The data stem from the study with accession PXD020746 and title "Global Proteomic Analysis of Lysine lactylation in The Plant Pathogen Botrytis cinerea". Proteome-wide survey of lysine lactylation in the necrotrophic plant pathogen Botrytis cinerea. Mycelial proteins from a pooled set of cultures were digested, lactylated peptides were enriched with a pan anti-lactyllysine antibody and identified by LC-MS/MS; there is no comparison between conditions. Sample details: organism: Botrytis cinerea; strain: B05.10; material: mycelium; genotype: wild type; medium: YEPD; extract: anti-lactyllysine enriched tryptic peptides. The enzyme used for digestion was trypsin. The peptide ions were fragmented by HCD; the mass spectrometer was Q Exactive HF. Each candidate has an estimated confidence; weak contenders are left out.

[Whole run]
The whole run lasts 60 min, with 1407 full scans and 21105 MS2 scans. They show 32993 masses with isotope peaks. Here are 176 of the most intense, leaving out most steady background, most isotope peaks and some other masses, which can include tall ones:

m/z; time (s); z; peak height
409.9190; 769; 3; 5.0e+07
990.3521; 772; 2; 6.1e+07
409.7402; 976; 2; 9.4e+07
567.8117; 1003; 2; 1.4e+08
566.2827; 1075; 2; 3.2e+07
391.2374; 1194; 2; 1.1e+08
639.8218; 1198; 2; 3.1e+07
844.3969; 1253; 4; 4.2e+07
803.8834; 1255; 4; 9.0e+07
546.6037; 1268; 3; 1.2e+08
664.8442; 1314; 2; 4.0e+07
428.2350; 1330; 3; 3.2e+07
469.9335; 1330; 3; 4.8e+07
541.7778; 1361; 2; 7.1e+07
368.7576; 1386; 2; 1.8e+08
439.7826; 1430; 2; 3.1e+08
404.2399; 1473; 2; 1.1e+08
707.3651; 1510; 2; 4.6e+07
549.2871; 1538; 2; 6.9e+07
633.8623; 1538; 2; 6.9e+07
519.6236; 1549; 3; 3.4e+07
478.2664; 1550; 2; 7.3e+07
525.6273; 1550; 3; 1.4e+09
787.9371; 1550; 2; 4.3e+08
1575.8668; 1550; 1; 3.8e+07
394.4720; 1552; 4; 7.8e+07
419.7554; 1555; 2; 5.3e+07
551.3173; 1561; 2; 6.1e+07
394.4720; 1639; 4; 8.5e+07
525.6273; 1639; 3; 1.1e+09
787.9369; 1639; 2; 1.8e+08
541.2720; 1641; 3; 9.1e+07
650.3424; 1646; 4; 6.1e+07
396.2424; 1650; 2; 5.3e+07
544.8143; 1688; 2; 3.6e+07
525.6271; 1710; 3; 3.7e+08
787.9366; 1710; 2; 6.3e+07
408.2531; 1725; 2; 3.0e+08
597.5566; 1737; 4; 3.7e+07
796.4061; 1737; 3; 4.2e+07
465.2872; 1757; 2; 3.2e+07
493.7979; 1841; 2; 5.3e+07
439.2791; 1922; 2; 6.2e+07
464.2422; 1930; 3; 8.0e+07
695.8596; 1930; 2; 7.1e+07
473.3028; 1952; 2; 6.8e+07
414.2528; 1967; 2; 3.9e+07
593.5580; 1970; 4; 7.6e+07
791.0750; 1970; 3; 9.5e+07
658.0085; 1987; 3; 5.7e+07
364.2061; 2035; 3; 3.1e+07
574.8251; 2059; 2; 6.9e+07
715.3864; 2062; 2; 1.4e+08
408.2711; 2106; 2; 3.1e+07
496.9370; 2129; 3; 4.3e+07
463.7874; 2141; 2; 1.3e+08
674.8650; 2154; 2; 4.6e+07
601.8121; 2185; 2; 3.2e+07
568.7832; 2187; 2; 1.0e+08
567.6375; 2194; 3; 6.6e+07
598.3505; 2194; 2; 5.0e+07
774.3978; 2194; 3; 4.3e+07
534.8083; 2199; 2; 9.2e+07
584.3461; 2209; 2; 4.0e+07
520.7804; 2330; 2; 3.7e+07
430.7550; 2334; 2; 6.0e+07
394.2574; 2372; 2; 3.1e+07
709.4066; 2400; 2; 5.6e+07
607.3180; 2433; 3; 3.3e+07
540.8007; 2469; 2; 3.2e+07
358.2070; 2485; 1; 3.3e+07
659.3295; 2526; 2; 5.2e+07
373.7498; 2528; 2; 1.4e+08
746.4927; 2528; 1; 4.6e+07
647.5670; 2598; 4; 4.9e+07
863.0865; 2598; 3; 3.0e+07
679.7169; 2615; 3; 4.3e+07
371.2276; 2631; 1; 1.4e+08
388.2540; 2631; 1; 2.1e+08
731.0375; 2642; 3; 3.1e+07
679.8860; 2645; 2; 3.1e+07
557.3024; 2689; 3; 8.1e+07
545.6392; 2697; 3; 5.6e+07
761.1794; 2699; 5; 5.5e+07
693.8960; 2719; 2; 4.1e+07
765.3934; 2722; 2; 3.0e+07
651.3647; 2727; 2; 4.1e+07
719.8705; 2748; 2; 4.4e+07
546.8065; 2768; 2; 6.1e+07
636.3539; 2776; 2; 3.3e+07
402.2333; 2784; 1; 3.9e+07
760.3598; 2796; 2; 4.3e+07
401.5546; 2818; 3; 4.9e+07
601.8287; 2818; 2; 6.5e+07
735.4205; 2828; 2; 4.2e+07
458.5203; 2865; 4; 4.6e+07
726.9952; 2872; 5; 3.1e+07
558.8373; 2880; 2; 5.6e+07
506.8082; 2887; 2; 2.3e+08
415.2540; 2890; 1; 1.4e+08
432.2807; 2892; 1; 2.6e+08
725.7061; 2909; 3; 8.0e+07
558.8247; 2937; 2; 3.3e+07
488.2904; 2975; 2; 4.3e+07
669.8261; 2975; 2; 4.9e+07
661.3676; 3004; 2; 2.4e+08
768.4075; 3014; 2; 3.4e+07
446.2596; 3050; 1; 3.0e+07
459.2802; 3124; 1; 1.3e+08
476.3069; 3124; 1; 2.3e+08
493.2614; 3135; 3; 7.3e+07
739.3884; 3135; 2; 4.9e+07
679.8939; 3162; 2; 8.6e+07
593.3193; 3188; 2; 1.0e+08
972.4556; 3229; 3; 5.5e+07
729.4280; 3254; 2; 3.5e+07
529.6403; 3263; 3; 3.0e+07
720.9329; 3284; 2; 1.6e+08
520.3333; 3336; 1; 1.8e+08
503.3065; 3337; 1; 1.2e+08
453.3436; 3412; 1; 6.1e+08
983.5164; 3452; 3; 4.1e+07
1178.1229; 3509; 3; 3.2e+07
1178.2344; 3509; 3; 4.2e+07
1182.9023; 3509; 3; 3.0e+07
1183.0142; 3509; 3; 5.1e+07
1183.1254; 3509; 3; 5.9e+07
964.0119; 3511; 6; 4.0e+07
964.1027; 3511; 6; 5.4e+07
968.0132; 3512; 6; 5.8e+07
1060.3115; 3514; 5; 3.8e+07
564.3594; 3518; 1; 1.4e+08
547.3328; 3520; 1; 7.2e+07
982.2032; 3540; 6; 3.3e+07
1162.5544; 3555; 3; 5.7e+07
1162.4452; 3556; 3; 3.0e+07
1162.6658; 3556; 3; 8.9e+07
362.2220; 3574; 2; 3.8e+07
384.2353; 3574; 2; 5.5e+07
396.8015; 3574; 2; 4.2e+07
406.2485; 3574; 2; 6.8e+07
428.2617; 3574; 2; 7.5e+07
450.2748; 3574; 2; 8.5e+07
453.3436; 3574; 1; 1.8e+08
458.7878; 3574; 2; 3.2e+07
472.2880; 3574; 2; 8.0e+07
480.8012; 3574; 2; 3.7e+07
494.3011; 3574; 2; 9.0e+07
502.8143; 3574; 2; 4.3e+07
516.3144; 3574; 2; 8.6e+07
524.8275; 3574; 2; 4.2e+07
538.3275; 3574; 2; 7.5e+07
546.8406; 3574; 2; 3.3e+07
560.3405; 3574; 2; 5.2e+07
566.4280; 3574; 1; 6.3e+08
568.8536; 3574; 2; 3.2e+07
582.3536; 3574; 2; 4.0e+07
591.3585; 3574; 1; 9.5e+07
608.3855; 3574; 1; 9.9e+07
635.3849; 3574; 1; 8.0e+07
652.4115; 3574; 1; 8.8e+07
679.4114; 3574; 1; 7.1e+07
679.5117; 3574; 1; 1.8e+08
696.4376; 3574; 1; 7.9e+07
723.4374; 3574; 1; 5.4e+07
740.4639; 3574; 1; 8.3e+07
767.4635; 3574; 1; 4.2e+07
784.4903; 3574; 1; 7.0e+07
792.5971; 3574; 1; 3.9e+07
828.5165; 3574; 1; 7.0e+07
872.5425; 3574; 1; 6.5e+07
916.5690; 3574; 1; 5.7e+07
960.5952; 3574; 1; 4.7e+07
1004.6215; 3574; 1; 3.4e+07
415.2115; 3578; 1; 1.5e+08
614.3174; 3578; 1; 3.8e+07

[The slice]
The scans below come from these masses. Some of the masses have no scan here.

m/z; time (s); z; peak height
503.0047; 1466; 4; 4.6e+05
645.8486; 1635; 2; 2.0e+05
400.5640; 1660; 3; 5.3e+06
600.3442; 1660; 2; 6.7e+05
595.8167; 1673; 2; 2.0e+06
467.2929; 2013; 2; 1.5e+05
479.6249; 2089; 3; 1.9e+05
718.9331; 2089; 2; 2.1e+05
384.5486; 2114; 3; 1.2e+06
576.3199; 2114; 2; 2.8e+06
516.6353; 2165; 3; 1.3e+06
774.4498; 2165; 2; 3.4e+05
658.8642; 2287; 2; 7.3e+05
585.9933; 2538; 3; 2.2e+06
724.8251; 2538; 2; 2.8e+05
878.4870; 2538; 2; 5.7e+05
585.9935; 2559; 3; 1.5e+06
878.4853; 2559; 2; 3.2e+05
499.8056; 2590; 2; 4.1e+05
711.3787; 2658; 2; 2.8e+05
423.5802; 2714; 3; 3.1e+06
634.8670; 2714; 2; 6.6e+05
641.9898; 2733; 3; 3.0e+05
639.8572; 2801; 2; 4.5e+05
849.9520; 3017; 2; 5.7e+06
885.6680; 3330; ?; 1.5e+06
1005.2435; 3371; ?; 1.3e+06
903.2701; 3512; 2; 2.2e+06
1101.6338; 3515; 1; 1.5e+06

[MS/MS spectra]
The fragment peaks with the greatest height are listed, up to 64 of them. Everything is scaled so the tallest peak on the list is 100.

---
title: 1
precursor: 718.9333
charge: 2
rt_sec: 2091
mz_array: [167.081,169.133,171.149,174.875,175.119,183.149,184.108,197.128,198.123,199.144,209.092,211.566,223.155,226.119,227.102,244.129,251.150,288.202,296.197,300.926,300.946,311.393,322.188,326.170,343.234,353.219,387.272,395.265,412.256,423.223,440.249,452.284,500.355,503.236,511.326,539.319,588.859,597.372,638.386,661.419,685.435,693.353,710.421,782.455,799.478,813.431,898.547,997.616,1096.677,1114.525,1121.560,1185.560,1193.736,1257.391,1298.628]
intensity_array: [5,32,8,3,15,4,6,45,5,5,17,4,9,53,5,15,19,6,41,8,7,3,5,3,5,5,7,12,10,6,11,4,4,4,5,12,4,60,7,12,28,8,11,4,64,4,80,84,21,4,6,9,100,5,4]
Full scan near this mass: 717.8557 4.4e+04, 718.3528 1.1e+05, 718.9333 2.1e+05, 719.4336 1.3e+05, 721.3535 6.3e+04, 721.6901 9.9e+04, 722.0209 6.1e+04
Ions assigned: 175.119 (y1) | 288.202 (y2) | 387.272 (y3) | 500.355 (y4) | 685.435 (y6) | 799.478 (y7) | 898.547 (y8) | 997.616 (y9) | 1096.677 (y10) | 1193.736 (y11) | 597.372 (y11 2+) | 661.419 (y12 2+) | 244.129 (b2) | 440.249 (b4) | 539.319 (b5) | 638.386 (b6) | 782.455 (y7-NH3) | 588.859 (y11-NH3 2+) | 226.119 (b2-H2O) | 227.102 (b2-NH3) | 423.223 (b4-NH3) | 412.256 (a4) | 511.326 (a5) | 710.421 (precursor-NH3 2+) | 169.133 (int(PV-CO)) | 171.149 (int(VV-CO)) | 197.128 (int(PV)) | 199.144 (int(VV)) | 296.197 (int(PVV)) | 395.265 (int(PVVV))
Likeliest peptide: DKPVVVNGQIVIR (99%)

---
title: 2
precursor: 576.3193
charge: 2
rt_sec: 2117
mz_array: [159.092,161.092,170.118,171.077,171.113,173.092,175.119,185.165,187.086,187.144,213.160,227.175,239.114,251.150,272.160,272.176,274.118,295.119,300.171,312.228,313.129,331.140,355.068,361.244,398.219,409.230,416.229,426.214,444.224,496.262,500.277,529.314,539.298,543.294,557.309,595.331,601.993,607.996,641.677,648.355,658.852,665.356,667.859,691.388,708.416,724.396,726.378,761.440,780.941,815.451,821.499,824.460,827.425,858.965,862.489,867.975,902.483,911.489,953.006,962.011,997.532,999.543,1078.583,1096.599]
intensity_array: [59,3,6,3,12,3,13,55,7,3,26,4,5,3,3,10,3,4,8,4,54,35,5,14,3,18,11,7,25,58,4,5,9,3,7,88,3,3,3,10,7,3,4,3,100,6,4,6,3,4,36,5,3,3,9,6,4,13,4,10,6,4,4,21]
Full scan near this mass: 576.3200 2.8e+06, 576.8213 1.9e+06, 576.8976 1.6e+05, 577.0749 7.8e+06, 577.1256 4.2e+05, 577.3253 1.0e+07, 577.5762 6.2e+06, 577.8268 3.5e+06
Ions assigned: 175.119 (y1) | 409.230 (y3) | 496.262 (y4) | 595.331 (y5) | 708.416 (y6) | 821.499 (y7) | 331.140 (b3) | 444.224 (b4) | 557.309 (b5) | 691.388 (y6-NH3) | 313.129 (b3-H2O) | 426.214 (b4-H2O) | 539.298 (b5-H2O) | 416.229 (a4) | 529.314 (a5) | 185.165 (int(LV-CO)) | 213.160 (int(LV)) | 227.175 (int(LL)) | 272.176 (int(WL-CO)) | 274.118 (int(SW)) | 300.171 (int(WL)) | 159.092 (imm. W)
Likeliest peptide: GSWLLVSPHR (99%)

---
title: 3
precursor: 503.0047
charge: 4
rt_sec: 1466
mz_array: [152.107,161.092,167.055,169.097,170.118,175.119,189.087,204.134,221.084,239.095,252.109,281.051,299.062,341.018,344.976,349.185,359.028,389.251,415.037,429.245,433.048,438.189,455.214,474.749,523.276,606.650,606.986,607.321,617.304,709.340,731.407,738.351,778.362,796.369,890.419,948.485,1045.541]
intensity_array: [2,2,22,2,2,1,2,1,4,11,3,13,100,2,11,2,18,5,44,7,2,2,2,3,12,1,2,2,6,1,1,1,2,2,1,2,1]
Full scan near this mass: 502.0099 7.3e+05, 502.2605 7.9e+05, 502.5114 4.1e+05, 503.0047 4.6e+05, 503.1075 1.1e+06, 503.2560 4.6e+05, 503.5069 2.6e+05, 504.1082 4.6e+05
Ions assigned: 204.134 (y2) | 429.245 (y4) | 738.351 (y7) | 948.485 (y9) | 474.749 (y9 2+) | 1045.541 (y10) | 523.276 (y10 2+) | 349.185 (y10 3+) | 607.321 (y12 2+) | 252.109 (b2) | 438.189 (b3) | 709.340 (b5) | 796.369 (b6) | 778.362 (b6-H2O)
Likeliest peptide: NHWK[hydroxyisobutyryl]GSPAPPLGHDPQGK (40%) or another sequence or form (60%)

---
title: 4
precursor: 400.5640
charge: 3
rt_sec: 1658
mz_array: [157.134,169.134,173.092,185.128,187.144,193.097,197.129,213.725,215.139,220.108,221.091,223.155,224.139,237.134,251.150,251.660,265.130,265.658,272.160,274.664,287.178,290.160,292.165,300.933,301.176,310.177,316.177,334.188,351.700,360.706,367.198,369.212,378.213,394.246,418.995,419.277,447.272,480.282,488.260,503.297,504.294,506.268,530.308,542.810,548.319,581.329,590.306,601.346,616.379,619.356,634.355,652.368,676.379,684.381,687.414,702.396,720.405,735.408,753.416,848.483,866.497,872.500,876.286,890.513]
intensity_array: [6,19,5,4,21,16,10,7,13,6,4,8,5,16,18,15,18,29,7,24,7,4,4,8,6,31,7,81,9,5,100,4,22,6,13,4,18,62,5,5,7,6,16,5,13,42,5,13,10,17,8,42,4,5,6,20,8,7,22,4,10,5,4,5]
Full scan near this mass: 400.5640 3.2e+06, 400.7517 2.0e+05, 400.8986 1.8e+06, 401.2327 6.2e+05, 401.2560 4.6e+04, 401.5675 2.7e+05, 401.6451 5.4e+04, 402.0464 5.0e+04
Ions assigned: 310.177 (y2) | 367.198 (y3) | 480.282 (y4) | 581.329 (y5) | 652.368 (y6) | 753.416 (y7) | 866.497 (y8) | 197.129 (b2) | 334.188 (b3) | 447.272 (b4) | 224.139 (b4 2+) | 548.319 (b5) | 274.664 (b5 2+) | 619.356 (b6) | 720.405 (b7) | 360.706 (b7 2+) | 890.513 (b9) | 292.165 (y2-H2O) | 634.355 (y6-H2O) | 735.408 (y7-H2O) | 848.483 (y8-H2O) | 542.810 (y10-H2O 2+) | 316.177 (b3-H2O) | 530.308 (b5-H2O) | 265.658 (b5-H2O 2+) | 601.346 (b6-H2O) | 301.176 (b6-H2O 2+) | 702.396 (b7-H2O) | 351.700 (b7-H2O 2+) | 872.500 (b9-H2O) | 169.134 (a2) | 419.277 (a4) | 173.092 (int(TA)) | 187.144 (int(LT-CO)) | 193.097 (int(GY-CO)) | 215.139 (int(LT)) | 221.091 (int(GY)) | 223.155 (int(HL-CO)) | 237.134 (int(VH)) | 251.150 (int(HL)) | 272.160 (int(TLG))
Likeliest peptide: PVHLTATLGYK (99%)

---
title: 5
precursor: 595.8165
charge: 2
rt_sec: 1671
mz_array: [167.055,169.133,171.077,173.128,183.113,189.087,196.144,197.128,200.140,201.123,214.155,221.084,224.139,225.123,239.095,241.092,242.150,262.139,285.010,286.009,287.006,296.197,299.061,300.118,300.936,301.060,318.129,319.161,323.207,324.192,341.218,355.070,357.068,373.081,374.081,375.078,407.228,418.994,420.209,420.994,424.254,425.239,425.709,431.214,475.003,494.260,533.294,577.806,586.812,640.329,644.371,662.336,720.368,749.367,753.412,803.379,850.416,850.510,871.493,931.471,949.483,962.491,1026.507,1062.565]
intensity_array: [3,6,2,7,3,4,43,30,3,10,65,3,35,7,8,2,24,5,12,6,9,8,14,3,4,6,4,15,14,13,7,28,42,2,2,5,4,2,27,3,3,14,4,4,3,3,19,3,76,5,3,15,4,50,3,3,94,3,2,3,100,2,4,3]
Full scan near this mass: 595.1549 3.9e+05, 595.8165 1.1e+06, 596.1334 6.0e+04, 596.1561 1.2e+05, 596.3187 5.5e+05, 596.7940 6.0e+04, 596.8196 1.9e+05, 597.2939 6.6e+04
Ions assigned: 262.139 (y2) | 319.161 (y3) | 420.209 (y4) | 533.294 (y5) | 662.336 (y6) | 749.367 (y7) | 850.416 (y8) | 425.709 (y8 2+) | 949.483 (y9) | 1062.565 (y10) | 242.150 (b2) | 341.218 (b3) | 931.471 (y9-H2O) | 224.139 (b2-H2O) | 225.123 (b2-NH3) | 323.207 (b3-H2O) | 324.192 (b3-NH3) | 424.254 (b4-H2O) | 425.239 (b4-NH3) | 640.329 (b6-H2O) | 753.412 (b7-H2O) | 1026.507 (b10-H2O) | 214.155 (a2) | 586.812 (precursor-H2O 2+) | 171.077 (int(TS-H2O)) | 173.128 (int(VT-CO)) | 183.113 (int(VT-H2O)) | 189.087 (int(TS)) | 201.123 (int(VT)) | 300.118 (int(TSE-H2O)) | 318.129 (int(TSE)) | 431.214 (int(TSEI))
Likeliest peptide: QIVTSEITGDK (99%)

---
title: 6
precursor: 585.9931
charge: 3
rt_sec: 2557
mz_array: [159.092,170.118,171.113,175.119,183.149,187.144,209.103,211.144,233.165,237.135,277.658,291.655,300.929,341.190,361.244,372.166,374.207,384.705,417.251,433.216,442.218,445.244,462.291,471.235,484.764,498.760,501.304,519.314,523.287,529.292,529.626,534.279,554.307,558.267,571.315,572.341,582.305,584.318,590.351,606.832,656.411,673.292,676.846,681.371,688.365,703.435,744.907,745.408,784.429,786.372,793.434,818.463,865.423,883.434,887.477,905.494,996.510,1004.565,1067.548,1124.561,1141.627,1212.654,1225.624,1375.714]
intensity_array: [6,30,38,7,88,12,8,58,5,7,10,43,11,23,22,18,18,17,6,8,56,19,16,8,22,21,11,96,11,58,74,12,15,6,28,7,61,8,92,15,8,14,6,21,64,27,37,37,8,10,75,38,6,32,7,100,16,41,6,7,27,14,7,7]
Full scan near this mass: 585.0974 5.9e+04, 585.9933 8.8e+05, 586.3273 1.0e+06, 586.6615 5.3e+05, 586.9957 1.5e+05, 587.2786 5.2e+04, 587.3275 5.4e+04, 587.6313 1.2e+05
Ions assigned: 361.244 (y2) | 462.291 (y3) | 519.314 (y4) | 590.351 (y5) | 703.435 (y6) | 818.463 (y7) | 905.494 (y8) | 1004.565 (y9) | 1141.627 (y10) | 571.315 (y10 2+) | 1212.654 (y11) | 606.832 (y11 2+) | 1375.714 (y12) | 688.365 (y12 2+) | 744.907 (y13 2+) | 793.434 (y14 2+) | 529.292 (y14 3+) | 171.113 (b2) | 501.304 (y4-H2O) | 572.341 (y5-H2O) | 887.477 (y8-H2O) | 784.429 (y14-H2O 2+) | 183.149 (int(IP-CO)) | 209.103 (int(AH)) | 211.144 (int(IP)) | 237.135 (int(HV)) | 372.166 (int(YAH)) | 374.207 (int(PLY)) | 445.244 (int(PLYA)) | 471.235 (int(YAHV)) | 582.305 (int(PLYAH)) | 681.371 (int(PLYAHV)) | 529.626 (y14 3+ 13C) | 745.408 (y13 2+ 13C)
Likeliest peptide: GIPLYAHVSDLAGTK[hydroxyisobutyryl]K (90%)

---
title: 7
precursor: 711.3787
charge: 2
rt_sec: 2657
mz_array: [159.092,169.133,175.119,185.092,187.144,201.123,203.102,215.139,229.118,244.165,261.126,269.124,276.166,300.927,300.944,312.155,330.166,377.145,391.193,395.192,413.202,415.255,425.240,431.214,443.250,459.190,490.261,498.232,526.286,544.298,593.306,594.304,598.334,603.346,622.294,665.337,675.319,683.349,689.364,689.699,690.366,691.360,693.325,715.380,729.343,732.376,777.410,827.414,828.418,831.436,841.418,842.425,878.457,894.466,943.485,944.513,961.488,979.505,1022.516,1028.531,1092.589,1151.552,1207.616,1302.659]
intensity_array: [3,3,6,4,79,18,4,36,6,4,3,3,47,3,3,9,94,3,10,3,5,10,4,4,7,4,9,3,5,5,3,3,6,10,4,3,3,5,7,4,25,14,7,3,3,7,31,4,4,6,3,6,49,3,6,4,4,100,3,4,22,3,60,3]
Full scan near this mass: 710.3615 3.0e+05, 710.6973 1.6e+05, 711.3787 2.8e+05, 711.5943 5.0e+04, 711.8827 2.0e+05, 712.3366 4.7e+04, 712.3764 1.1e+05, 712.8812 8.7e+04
Ions assigned: 175.119 (y1) | 276.166 (y2) | 391.193 (y3) | 490.261 (y4) | 603.346 (y5) | 777.410 (y7) | 878.457 (y8) | 979.505 (y9) | 1092.589 (y10) | 1207.616 (y11) | 215.139 (b2) | 330.166 (b3) | 443.250 (b4) | 544.298 (b5) | 732.376 (b7) | 961.488 (y9-H2O) | 312.155 (b3-H2O) | 425.240 (b4-H2O) | 526.286 (b5-H2O) | 187.144 (a2) | 415.255 (a4) | 185.092 (int(TT-H2O)) | 201.123 (int(SI)) | 203.102 (int(TT)) | 229.118 (int(LD)) | 431.214 (int(DITT))
Likeliest peptide: TLDITTSSIVDTR (99%)

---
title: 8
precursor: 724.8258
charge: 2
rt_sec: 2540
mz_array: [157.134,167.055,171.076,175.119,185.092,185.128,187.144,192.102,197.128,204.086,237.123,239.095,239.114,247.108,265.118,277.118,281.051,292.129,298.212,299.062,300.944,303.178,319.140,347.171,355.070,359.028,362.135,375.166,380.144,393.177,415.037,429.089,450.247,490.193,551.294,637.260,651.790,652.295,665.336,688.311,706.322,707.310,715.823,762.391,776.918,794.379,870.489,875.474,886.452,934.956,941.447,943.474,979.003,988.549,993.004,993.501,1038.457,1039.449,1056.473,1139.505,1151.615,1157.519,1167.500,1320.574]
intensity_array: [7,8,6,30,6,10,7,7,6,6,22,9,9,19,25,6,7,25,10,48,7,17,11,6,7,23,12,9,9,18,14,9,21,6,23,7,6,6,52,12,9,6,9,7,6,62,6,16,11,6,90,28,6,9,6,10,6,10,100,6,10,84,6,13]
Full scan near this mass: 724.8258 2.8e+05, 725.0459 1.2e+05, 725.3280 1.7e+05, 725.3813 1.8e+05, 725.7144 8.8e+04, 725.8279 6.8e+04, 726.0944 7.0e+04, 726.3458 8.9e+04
Ions assigned: 175.119 (y1) | 303.178 (y2) | 450.247 (y3) | 551.294 (y4) | 665.336 (y5) | 794.379 (y6) | 941.447 (y7) | 1056.473 (y8) | 1157.519 (y9) | 1320.574 (y10) | 292.129 (b3) | 393.177 (b4) | 1038.457 (y8-H2O) | 1039.449 (y8-NH3) | 1139.505 (y9-H2O) | 651.790 (y10-H2O 2+) | 375.166 (b4-H2O) | 490.193 (b5-H2O) | 637.260 (b6-H2O) | 715.823 (precursor-H2O 2+) | 237.123 (int(YT-CO)) | 247.108 (int(YT-H2O)) | 265.118 (int(YT)) | 277.118 (int(FE)) | 362.135 (int(YTD-H2O)) | 380.144 (int(YTD)) | 652.295 (y10-H2O 2+ 13C)
Likeliest peptide: GAYTDFENTFQR (99%)

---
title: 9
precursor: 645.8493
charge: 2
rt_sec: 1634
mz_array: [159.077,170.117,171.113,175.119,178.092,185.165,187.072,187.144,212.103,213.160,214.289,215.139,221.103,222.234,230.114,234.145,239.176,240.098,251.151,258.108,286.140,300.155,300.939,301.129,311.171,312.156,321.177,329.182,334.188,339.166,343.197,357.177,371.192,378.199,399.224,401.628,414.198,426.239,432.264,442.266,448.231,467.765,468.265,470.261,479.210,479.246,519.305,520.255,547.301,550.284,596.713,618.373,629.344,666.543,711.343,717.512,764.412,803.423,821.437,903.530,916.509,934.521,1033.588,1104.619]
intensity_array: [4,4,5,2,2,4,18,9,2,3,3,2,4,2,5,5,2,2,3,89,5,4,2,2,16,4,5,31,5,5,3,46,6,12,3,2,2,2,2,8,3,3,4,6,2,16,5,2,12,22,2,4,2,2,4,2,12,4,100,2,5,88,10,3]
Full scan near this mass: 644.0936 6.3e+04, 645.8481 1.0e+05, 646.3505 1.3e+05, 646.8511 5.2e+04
Ions assigned: 234.145 (y2) | 321.177 (y3) | 378.199 (y4) | 479.246 (y5) | 550.284 (y6) | 764.412 (y7) | 821.437 (y8) | 934.521 (y9) | 467.765 (y9 2+) | 1033.588 (y10) | 1104.619 (y11) | 187.072 (b2) | 258.108 (b3) | 357.177 (b4) | 470.261 (b5) | 803.423 (y8-H2O) | 916.509 (y9-H2O) | 240.098 (b3-H2O) | 339.166 (b4-H2O) | 159.077 (a2) | 230.114 (a3) | 329.182 (a4) | 442.266 (a5) | 171.113 (int(AV)) | 185.165 (int(VI-CO)) | 213.160 (int(VI)) | 286.140 (int(DAV)) | 343.197 (int(GK[hydroxyisobutyryl]A)) | 399.224 (int(DAVI))
Likeliest peptide: ADAVIGK[hydroxyisobutyryl]ATGSSK (90%)

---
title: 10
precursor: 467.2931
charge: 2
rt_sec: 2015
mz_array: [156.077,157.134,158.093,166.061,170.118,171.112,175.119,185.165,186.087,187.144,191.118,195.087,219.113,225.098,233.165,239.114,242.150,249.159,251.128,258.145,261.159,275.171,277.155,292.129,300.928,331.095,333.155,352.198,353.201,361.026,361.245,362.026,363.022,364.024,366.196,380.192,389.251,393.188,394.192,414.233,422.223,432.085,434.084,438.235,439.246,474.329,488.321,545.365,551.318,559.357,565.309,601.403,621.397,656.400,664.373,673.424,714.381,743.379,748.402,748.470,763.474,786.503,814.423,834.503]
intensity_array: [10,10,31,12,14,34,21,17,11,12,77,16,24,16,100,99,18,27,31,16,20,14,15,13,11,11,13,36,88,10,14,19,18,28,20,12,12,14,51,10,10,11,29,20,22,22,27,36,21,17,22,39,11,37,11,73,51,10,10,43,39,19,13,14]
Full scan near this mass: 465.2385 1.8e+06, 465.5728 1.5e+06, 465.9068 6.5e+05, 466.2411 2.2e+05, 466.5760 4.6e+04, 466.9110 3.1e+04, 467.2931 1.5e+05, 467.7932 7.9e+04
Ions assigned: 361.245 (y2) | 474.329 (y3) | 621.397 (y4) | 763.474 (y6) | 834.503 (y7) | 171.112 (b2) | 242.150 (b3)
Likeliest peptide: VAAAFLK[hydroxyisobutyryl]K (35%) or another sequence or form (65%)

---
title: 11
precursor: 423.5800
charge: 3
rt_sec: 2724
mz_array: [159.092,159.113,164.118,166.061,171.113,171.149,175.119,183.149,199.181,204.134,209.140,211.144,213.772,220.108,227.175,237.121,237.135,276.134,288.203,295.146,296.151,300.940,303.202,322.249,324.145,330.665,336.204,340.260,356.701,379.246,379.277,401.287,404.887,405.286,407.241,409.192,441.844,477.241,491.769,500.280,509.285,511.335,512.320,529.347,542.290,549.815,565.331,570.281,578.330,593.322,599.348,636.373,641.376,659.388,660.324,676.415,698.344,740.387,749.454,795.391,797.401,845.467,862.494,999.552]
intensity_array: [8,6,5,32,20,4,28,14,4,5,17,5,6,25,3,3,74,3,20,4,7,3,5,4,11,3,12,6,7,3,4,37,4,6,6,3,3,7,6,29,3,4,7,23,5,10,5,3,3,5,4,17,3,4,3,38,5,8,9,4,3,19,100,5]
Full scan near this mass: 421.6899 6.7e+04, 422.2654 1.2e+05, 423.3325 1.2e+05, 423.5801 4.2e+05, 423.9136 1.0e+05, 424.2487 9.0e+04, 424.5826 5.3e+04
Ions assigned: 175.119 (y1) | 288.203 (y2) | 401.287 (y3) | 529.347 (y4) | 676.415 (y5) | 862.494 (y6) | 999.552 (y7) | 500.280 (y7 2+) | 549.815 (y8 2+) | 599.348 (y9 2+) | 171.113 (b2) | 407.241 (b4) | 593.322 (b5) | 740.387 (b6) | 511.335 (y4-H2O) | 512.320 (y4-NH3) | 659.388 (y5-NH3) | 845.467 (y6-NH3) | 491.769 (y7-NH3 2+) | 379.246 (a4) | 199.181 (int(II-CO)) | 209.140 (int(VH-CO)) | 227.175 (int(II)) | 237.135 (int(VH)) | 276.134 (int(FQ)) | 296.151 (int(HW-CO)) | 324.145 (int(HW)) | 336.204 (int(VVH)) | 570.281 (int(VHWF)) | 159.092 (imm. W)
Likeliest peptide: AVVHWFQIIR (99%)

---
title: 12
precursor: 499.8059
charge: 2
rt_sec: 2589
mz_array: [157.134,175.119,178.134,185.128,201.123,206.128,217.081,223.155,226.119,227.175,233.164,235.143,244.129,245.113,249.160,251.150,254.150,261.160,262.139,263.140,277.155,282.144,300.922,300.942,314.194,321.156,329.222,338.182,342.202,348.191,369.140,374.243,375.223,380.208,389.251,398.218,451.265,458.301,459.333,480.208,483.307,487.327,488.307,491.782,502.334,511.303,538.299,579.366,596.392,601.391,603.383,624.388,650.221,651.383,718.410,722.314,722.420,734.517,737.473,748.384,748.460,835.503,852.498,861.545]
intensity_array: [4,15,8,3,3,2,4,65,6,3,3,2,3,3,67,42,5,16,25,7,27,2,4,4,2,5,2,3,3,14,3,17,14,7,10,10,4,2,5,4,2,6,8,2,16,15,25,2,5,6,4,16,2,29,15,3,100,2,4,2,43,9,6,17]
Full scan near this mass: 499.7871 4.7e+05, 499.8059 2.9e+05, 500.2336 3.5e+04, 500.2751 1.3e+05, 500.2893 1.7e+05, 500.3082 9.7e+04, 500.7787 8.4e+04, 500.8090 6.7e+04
Ions assigned: 262.139 (y2) | 375.223 (y3) | 488.307 (y4) | 601.391 (y5) | 748.460 (y6) | 861.545 (y7) | 251.150 (b2) | 398.218 (b3) | 511.303 (b4) | 624.388 (b5) | 737.473 (b6) | 852.498 (b7) | 244.129 (y2-H2O) | 245.113 (y2-NH3) | 380.208 (b3-H2O) | 223.155 (a2) | 483.307 (a4) | 596.392 (a5) | 342.202 (int(LLD)) | 374.243 (int(IFL)) | 487.327 (int(IFLL))
Likeliest peptide: HIFLLLDK (99%)

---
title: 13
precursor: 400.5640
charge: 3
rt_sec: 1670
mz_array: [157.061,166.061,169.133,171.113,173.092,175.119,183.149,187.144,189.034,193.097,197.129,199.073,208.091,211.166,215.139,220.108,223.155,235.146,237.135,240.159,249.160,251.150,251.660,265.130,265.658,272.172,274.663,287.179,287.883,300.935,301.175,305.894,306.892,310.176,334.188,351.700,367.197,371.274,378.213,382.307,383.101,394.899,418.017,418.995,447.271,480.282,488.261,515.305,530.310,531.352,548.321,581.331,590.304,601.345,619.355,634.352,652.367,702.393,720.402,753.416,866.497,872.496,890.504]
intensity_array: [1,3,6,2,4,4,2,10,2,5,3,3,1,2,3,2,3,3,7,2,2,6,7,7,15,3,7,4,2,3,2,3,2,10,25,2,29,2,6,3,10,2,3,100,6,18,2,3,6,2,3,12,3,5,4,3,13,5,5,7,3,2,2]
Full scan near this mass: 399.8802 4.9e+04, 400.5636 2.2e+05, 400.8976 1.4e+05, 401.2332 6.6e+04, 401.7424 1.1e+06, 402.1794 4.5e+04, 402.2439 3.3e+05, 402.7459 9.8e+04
Same precursor as scan 4 and at about the same time. Shared peaks include that scan's b9, y2, y3, y4, y5, y6, y7 and y8.
Ions assigned: 310.176 (y2) | 367.197 (y3) | 480.282 (y4) | 581.331 (y5) | 652.367 (y6) | 753.416 (y7) | 866.497 (y8) | 197.129 (b2) | 334.188 (b3) | 447.271 (b4) | 548.321 (b5) | 274.663 (b5 2+) | 619.355 (b6) | 720.402 (b7) | 890.504 (b9) | 634.352 (y6-H2O) | 530.310 (b5-H2O) | 265.658 (b5-H2O 2+) | 601.345 (b6-H2O) | 301.175 (b6-H2O 2+) | 702.393 (b7-H2O) | 351.700 (b7-H2O 2+) | 872.496 (b9-H2O) | 169.133 (a2) | 171.113 (int(LG)) | 173.092 (int(TA)) | 187.144 (int(LT-CO)) | 215.139 (int(LT)) | 223.155 (int(HL-CO)) | 237.135 (int(VH)) | 251.150 (int(HL))
Likeliest peptide: PVHLTATLGYK (99%)

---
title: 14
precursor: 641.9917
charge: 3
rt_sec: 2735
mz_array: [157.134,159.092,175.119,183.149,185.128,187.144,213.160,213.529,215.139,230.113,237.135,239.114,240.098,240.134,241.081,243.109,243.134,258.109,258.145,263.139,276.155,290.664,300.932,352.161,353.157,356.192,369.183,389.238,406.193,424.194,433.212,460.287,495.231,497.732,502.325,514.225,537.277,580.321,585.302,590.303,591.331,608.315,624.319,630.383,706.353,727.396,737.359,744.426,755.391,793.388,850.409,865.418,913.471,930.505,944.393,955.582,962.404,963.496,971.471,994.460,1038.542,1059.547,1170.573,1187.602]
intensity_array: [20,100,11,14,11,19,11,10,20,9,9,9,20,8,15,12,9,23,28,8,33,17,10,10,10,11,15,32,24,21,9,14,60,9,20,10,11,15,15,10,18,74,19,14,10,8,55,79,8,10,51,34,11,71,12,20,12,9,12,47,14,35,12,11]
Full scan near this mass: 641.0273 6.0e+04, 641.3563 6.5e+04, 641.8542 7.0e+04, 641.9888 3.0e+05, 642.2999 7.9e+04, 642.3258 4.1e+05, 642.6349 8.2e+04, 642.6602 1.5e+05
Ions assigned: 276.155 (y2) | 389.238 (y3) | 502.325 (y4) | 630.383 (y5) | 744.426 (y6) | 930.505 (y7) | 1059.547 (y8) | 1187.602 (y9) | 353.157 (b4) | 424.194 (b5) | 495.231 (b6) | 608.315 (b7) | 737.359 (b8) | 369.183 (b8 2+) | 865.418 (b9) | 433.212 (b9 2+) | 994.460 (b10) | 497.732 (b10 2+) | 258.145 (y2-H2O) | 727.396 (y6-NH3) | 913.471 (y7-NH3) | 1170.573 (y9-NH3) | 585.302 (y9-H2O 2+) | 239.114 (b6-H2O 2+) | 590.303 (b7-H2O) | 580.321 (a7) | 157.134 (int(AL-CO)) | 185.128 (int(AL)) | 215.139 (int(LE-CO)) | 230.113 (int(EQ-CO)) | 240.098 (int(EQ-H2O)) | 243.109 (int(NQ)) | 243.134 (int(LE)) | 258.109 (int(EQ)) | 356.192 (int(NQL)) | 159.092 (imm. W)
Likeliest peptide: ASHGAALEQEWNQLLEK (99%)

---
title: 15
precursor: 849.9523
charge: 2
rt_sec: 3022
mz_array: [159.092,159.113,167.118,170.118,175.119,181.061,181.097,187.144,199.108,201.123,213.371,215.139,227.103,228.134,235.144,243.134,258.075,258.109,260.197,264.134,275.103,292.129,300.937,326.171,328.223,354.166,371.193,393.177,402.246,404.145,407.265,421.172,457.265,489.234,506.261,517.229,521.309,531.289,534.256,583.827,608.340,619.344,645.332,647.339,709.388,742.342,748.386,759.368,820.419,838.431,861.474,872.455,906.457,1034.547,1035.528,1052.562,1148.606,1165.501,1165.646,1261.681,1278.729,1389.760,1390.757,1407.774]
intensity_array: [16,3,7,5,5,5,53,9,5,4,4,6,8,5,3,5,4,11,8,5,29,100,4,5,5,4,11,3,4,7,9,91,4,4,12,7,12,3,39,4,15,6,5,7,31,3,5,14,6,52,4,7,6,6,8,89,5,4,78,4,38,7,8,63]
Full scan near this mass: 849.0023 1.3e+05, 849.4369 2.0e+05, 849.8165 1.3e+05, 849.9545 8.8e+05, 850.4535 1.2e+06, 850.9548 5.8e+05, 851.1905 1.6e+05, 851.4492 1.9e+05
Ions assigned: 260.197 (y2) | 407.265 (y3) | 521.309 (y4) | 608.340 (y5) | 709.388 (y6) | 838.431 (y7) | 1052.562 (y8) | 1165.646 (y9) | 1278.729 (y10) | 1407.774 (y11) | 292.129 (b2) | 421.172 (b3) | 534.256 (b4) | 647.339 (b5) | 861.474 (b6) | 820.419 (y7-H2O) | 1034.547 (y8-H2O) | 1035.528 (y8-NH3) | 1389.760 (y11-H2O) | 1390.757 (y11-NH3) | 275.103 (b2-NH3) | 404.145 (b3-NH3) | 517.229 (b4-NH3) | 264.134 (a2) | 393.177 (a3) | 506.261 (a4) | 619.344 (a5) | 215.139 (int(EI-CO)) | 243.134 (int(EI)) | 258.109 (int(QE)) | 328.223 (int(IK[hydroxyisobutyryl])) | 371.193 (int(QEI)) | 457.265 (int(IK[hydroxyisobutyryl]E))
Likeliest peptide: YQEIIK[hydroxyisobutyryl]ETSNFIK (90%)

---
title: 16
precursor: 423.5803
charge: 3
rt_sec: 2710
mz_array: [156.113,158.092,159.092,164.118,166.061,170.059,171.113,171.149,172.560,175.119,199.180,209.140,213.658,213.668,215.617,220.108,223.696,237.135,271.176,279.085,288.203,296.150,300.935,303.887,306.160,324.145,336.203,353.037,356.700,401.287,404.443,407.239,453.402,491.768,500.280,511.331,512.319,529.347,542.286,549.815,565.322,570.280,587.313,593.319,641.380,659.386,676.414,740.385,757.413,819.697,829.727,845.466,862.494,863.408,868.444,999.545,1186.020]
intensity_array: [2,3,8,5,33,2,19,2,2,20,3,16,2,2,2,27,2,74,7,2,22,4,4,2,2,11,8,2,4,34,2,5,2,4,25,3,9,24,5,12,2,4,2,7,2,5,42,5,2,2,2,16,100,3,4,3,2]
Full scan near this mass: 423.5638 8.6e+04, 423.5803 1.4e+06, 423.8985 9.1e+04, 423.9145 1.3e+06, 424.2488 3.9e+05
Same precursor as scan 11 and at about the same time. Recurring here: that scan's y2, y3, y4, y5, y6, y7, y7 2+ and y8 2+.
Ions assigned: 175.119 (y1) | 288.203 (y2) | 401.287 (y3) | 529.347 (y4) | 676.414 (y5) | 862.494 (y6) | 999.545 (y7) | 500.280 (y7 2+) | 549.815 (y8 2+) | 171.113 (b2) | 407.239 (b4) | 593.319 (b5) | 740.385 (b6) | 868.444 (b7) | 158.092 (y1-NH3) | 271.176 (y2-NH3) | 511.331 (y4-H2O) | 512.319 (y4-NH3) | 659.386 (y5-NH3) | 845.466 (y6-NH3) | 491.768 (y7-NH3 2+) | 565.322 (a5) | 209.140 (int(VH-CO)) | 237.135 (int(VH)) | 296.150 (int(HW-CO)) | 324.145 (int(HW)) | 336.203 (int(VVH)) | 570.280 (int(VHWF)) | 159.092 (imm. W)
Likeliest peptide: AVVHWFQIIR (99%)

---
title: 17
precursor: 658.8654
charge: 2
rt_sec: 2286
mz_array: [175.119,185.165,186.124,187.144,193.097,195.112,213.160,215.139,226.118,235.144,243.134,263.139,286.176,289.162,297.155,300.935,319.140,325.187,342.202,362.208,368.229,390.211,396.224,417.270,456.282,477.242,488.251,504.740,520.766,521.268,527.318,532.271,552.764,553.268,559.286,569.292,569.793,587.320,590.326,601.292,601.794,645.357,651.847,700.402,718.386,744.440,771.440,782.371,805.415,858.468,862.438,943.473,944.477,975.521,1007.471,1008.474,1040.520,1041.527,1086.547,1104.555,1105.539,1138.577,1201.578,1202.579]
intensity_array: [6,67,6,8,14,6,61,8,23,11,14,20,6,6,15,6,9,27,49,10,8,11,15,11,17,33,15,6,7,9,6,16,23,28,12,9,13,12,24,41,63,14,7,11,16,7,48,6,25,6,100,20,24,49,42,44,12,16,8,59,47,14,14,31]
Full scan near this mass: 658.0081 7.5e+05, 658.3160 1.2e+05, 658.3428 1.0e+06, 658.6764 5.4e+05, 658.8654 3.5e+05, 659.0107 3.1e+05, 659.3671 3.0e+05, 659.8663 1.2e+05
Ions assigned: 175.119 (y1) | 289.162 (y3) | 390.211 (y4) | 477.242 (y5) | 590.326 (y6) | 718.386 (y7) | 805.415 (y8) | 862.438 (y9) | 975.521 (y10) | 1104.555 (y11) | 213.160 (b2) | 342.202 (b3) | 1086.547 (y11-H2O) | 185.165 (a2)
Likeliest peptide: VLELGSQLSTGGR (99%)
Further peaks fit a co-eluting peptide: APQVYVLPPPEEEM[Oxidation]TKK, 3+, precursor 658.01. Ions: 297.155 (b3) | 396.224 (b4) | 559.286 (b5) | 771.440 (b7) | 1007.471 (y8) | 1201.578 (y10)

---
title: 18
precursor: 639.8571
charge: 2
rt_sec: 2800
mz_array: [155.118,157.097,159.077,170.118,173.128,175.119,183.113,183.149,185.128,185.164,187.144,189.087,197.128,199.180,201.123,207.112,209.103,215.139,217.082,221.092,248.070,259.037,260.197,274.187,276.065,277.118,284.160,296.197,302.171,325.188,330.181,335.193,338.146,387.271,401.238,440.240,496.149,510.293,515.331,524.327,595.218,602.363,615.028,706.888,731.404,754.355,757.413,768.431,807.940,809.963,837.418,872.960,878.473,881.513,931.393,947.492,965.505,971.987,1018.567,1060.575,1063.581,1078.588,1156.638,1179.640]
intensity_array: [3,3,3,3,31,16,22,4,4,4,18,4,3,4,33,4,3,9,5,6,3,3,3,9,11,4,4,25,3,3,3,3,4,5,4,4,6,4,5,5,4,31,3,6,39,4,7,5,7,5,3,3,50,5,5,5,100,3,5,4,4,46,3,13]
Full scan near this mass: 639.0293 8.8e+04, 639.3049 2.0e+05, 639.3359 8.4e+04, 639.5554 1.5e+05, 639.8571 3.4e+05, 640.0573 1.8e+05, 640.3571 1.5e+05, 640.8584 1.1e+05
Ions assigned: 175.119 (y1) | 274.187 (y2) | 387.271 (y3) | 515.331 (y4) | 602.363 (y5) | 731.404 (y6) | 878.473 (y7) | 965.505 (y8) | 1078.588 (y9) | 1179.640 (y10) | 201.123 (b2) | 401.238 (b4) | 947.492 (y8-H2O) | 1060.575 (y9-H2O) | 183.113 (b2-H2O) | 296.197 (b3-H2O) | 173.128 (a2) | 187.144 (int(TL-CO)) | 189.087 (int(ES-CO)) | 197.128 (int(TL-H2O)) | 215.139 (int(TL)) | 217.082 (int(ES)) | 277.118 (int(FE)) | 284.160 (int(TLS-H2O)) | 302.171 (int(TLS))
Likeliest peptide: VTLSFESQLVR (99%)

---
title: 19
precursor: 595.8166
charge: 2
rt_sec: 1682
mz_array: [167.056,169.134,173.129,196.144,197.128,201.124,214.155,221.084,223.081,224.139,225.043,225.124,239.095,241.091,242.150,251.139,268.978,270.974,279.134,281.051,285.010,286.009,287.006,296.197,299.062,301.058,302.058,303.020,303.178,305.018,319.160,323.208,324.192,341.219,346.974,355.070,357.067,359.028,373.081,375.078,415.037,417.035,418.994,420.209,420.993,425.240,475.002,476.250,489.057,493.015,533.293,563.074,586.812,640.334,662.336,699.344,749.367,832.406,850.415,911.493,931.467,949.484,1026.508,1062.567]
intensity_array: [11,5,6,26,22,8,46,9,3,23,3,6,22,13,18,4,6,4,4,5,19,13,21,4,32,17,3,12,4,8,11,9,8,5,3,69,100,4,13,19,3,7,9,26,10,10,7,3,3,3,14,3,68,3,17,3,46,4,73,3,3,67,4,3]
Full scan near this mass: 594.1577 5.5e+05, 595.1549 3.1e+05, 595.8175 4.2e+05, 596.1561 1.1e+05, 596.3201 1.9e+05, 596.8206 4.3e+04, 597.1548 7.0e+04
Same precursor as scan 5 and at about the same time. The peaks in common include scan 5's y3, y4, y5, y6, y7, y8, y9 and y10.
Ions assigned: 319.160 (y3) | 420.209 (y4) | 533.293 (y5) | 662.336 (y6) | 749.367 (y7) | 850.415 (y8) | 949.484 (y9) | 1062.567 (y10) | 242.150 (b2) | 341.219 (b3) | 832.406 (y8-H2O) | 931.467 (y9-H2O) | 224.139 (b2-H2O) | 225.124 (b2-NH3) | 323.208 (b3-H2O) | 324.192 (b3-NH3) | 425.240 (b4-NH3) | 640.334 (b6-H2O) | 1026.508 (b10-H2O) | 214.155 (a2) | 586.812 (precursor-H2O 2+) | 173.129 (int(VT-CO)) | 201.124 (int(VT))
Likeliest peptide: QIVTSEITGDK (99%)

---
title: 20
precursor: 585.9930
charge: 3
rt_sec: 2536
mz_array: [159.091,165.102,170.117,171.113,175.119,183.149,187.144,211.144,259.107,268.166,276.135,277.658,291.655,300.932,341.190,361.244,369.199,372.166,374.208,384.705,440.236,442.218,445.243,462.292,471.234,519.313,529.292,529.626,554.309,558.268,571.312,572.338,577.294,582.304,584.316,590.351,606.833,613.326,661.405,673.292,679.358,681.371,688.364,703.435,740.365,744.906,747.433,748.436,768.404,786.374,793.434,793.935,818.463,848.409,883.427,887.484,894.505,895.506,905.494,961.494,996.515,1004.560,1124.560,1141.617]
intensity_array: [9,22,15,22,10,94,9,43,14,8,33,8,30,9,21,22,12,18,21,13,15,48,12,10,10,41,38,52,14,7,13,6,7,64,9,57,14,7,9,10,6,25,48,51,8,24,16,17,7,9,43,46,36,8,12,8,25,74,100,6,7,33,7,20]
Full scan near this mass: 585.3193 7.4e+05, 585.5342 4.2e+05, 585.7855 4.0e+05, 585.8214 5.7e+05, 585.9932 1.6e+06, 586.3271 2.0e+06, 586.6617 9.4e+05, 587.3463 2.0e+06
Same precursor as scan 6 and at about the same time. The peaks in common include scan 6's y9, y10, y10 2+, y11 2+, y12 2+, y13 2+, y14 2+ and y14 3+.
Ions assigned: 361.244 (y2) | 462.292 (y3) | 519.313 (y4) | 590.351 (y5) | 703.435 (y6) | 818.463 (y7) | 905.494 (y8) | 1004.560 (y9) | 1141.617 (y10) | 571.312 (y10 2+) | 606.833 (y11 2+) | 688.364 (y12 2+) | 744.906 (y13 2+) | 793.434 (y14 2+) | 529.292 (y14 3+) | 171.113 (b2) | 268.166 (b3) | 572.338 (y5-H2O) | 887.484 (y8-H2O) | 679.358 (y12-H2O 2+) | 372.166 (int(YAH)) | 374.208 (int(PLY)) | 445.243 (int(PLYA)) | 471.234 (int(YAHV)) | 582.304 (int(PLYAH)) | 681.371 (int(PLYAHV)) | 529.626 (y14 3+ 13C) | 793.935 (y14 2+ 13C)
Likeliest peptide: GIPLYAHVSDLAGTK[hydroxyisobutyryl]K (90%)

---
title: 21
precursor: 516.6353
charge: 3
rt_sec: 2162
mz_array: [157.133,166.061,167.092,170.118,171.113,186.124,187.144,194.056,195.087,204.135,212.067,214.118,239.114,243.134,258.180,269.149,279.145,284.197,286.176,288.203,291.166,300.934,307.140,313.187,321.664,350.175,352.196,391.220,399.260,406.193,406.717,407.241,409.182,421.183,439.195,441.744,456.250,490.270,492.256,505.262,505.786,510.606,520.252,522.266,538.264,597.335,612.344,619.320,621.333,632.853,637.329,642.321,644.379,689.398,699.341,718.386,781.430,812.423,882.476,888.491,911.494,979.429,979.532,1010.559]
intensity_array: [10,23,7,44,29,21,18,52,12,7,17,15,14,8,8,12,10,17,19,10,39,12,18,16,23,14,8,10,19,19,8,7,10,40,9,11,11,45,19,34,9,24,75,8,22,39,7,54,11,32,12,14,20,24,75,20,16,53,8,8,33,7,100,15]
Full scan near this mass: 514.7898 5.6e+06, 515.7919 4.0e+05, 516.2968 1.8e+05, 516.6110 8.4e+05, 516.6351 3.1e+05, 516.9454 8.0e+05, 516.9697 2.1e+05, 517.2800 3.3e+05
Ions assigned: 288.203 (y2) | 644.379 (y5) | 781.430 (y6) | 391.220 (y6 2+) | 882.476 (y7) | 441.744 (y7 2+) | 979.532 (y8) | 490.270 (y8 2+) | 597.335 (y9 2+) | 632.853 (y10 2+) | 689.398 (y11 2+) | 171.113 (b2) | 284.197 (b3) | 399.260 (int(LAK[hydroxyisobutyryl]))
Likeliest peptide: GLLAK[hydroxyisobutyryl]PTHENIIR (90%)

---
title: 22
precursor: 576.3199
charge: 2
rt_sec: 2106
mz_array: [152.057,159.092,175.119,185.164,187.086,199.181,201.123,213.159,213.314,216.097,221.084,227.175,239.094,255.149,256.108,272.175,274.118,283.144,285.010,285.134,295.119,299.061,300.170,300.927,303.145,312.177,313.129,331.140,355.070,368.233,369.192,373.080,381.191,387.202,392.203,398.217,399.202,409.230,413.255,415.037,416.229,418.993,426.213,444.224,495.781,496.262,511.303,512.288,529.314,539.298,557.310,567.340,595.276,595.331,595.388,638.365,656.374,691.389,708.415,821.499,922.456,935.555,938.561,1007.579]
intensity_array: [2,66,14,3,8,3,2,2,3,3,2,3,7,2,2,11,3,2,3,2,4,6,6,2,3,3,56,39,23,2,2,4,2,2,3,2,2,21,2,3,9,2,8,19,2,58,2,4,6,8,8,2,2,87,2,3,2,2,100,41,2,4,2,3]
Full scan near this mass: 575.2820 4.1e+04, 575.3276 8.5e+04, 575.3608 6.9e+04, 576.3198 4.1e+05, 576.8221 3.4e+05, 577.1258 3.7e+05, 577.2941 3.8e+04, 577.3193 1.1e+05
The same precursor as scan 2 and at about the same time. The peaks in common include scan 2's b4, b5, y1, y3, y4, y5, y6 and y7.
Ions assigned: 175.119 (y1) | 312.177 (y2) | 409.230 (y3) | 496.262 (y4) | 595.331 (y5) | 708.415 (y6) | 821.499 (y7) | 1007.579 (y8) | 331.140 (b3) | 444.224 (b4) | 557.310 (b5) | 656.374 (b6) | 392.203 (y3-NH3) | 691.389 (y6-NH3) | 495.781 (y8-NH3 2+) | 313.129 (b3-H2O) | 426.213 (b4-H2O) | 539.298 (b5-H2O) | 638.365 (b6-H2O) | 303.145 (a3) | 416.229 (a4) | 529.314 (a5) | 185.164 (int(LV-CO)) | 199.181 (int(LL-CO)) | 213.159 (int(LV)) | 227.175 (int(LL)) | 256.108 (int(SW-H2O)) | 272.175 (int(WL-CO)) | 274.118 (int(SW)) | 300.170 (int(WL)) | 369.192 (int(SWL-H2O)) | 387.202 (int(SWL)) | 413.255 (int(WLL)) | 159.092 (imm. W)
Likeliest peptide: GSWLLVSPHR (99%)

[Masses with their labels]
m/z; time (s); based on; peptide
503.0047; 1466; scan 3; NHWK[hydroxyisobutyryl]GSPAPPLGHDPQGK (only a guess)
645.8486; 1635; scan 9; ADAVIGK[hydroxyisobutyryl]ATGSSK
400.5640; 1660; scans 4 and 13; PVHLTATLGYK
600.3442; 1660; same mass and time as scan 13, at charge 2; PVHLTATLGYK
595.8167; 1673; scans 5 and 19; QIVTSEITGDK
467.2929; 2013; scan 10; VAAAFLK[hydroxyisobutyryl]K (only a guess)
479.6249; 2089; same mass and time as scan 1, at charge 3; DKPVVVNGQIVIR
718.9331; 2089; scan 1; DKPVVVNGQIVIR
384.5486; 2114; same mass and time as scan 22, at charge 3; GSWLLVSPHR
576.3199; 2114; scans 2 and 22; GSWLLVSPHR
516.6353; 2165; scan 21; GLLAK[hydroxyisobutyryl]PTHENIIR
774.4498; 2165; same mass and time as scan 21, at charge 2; GLLAK[hydroxyisobutyryl]PTHENIIR
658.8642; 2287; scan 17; VLELGSQLSTGGR
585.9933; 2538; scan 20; GIPLYAHVSDLAGTK[hydroxyisobutyryl]K
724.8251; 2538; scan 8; GAYTDFENTFQR
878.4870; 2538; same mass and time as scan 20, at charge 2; GIPLYAHVSDLAGTK[hydroxyisobutyryl]K
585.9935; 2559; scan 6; GIPLYAHVSDLAGTK[hydroxyisobutyryl]K
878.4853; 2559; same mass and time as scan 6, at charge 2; GIPLYAHVSDLAGTK[hydroxyisobutyryl]K
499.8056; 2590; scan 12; HIFLLLDK
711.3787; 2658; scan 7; TLDITTSSIVDTR
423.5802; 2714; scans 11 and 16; AVVHWFQIIR
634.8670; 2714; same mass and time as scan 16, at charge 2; AVVHWFQIIR
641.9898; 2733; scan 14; ASHGAALEQEWNQLLEK
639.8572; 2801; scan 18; VTLSFESQLVR
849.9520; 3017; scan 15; YQEIIK[hydroxyisobutyryl]ETSNFIK
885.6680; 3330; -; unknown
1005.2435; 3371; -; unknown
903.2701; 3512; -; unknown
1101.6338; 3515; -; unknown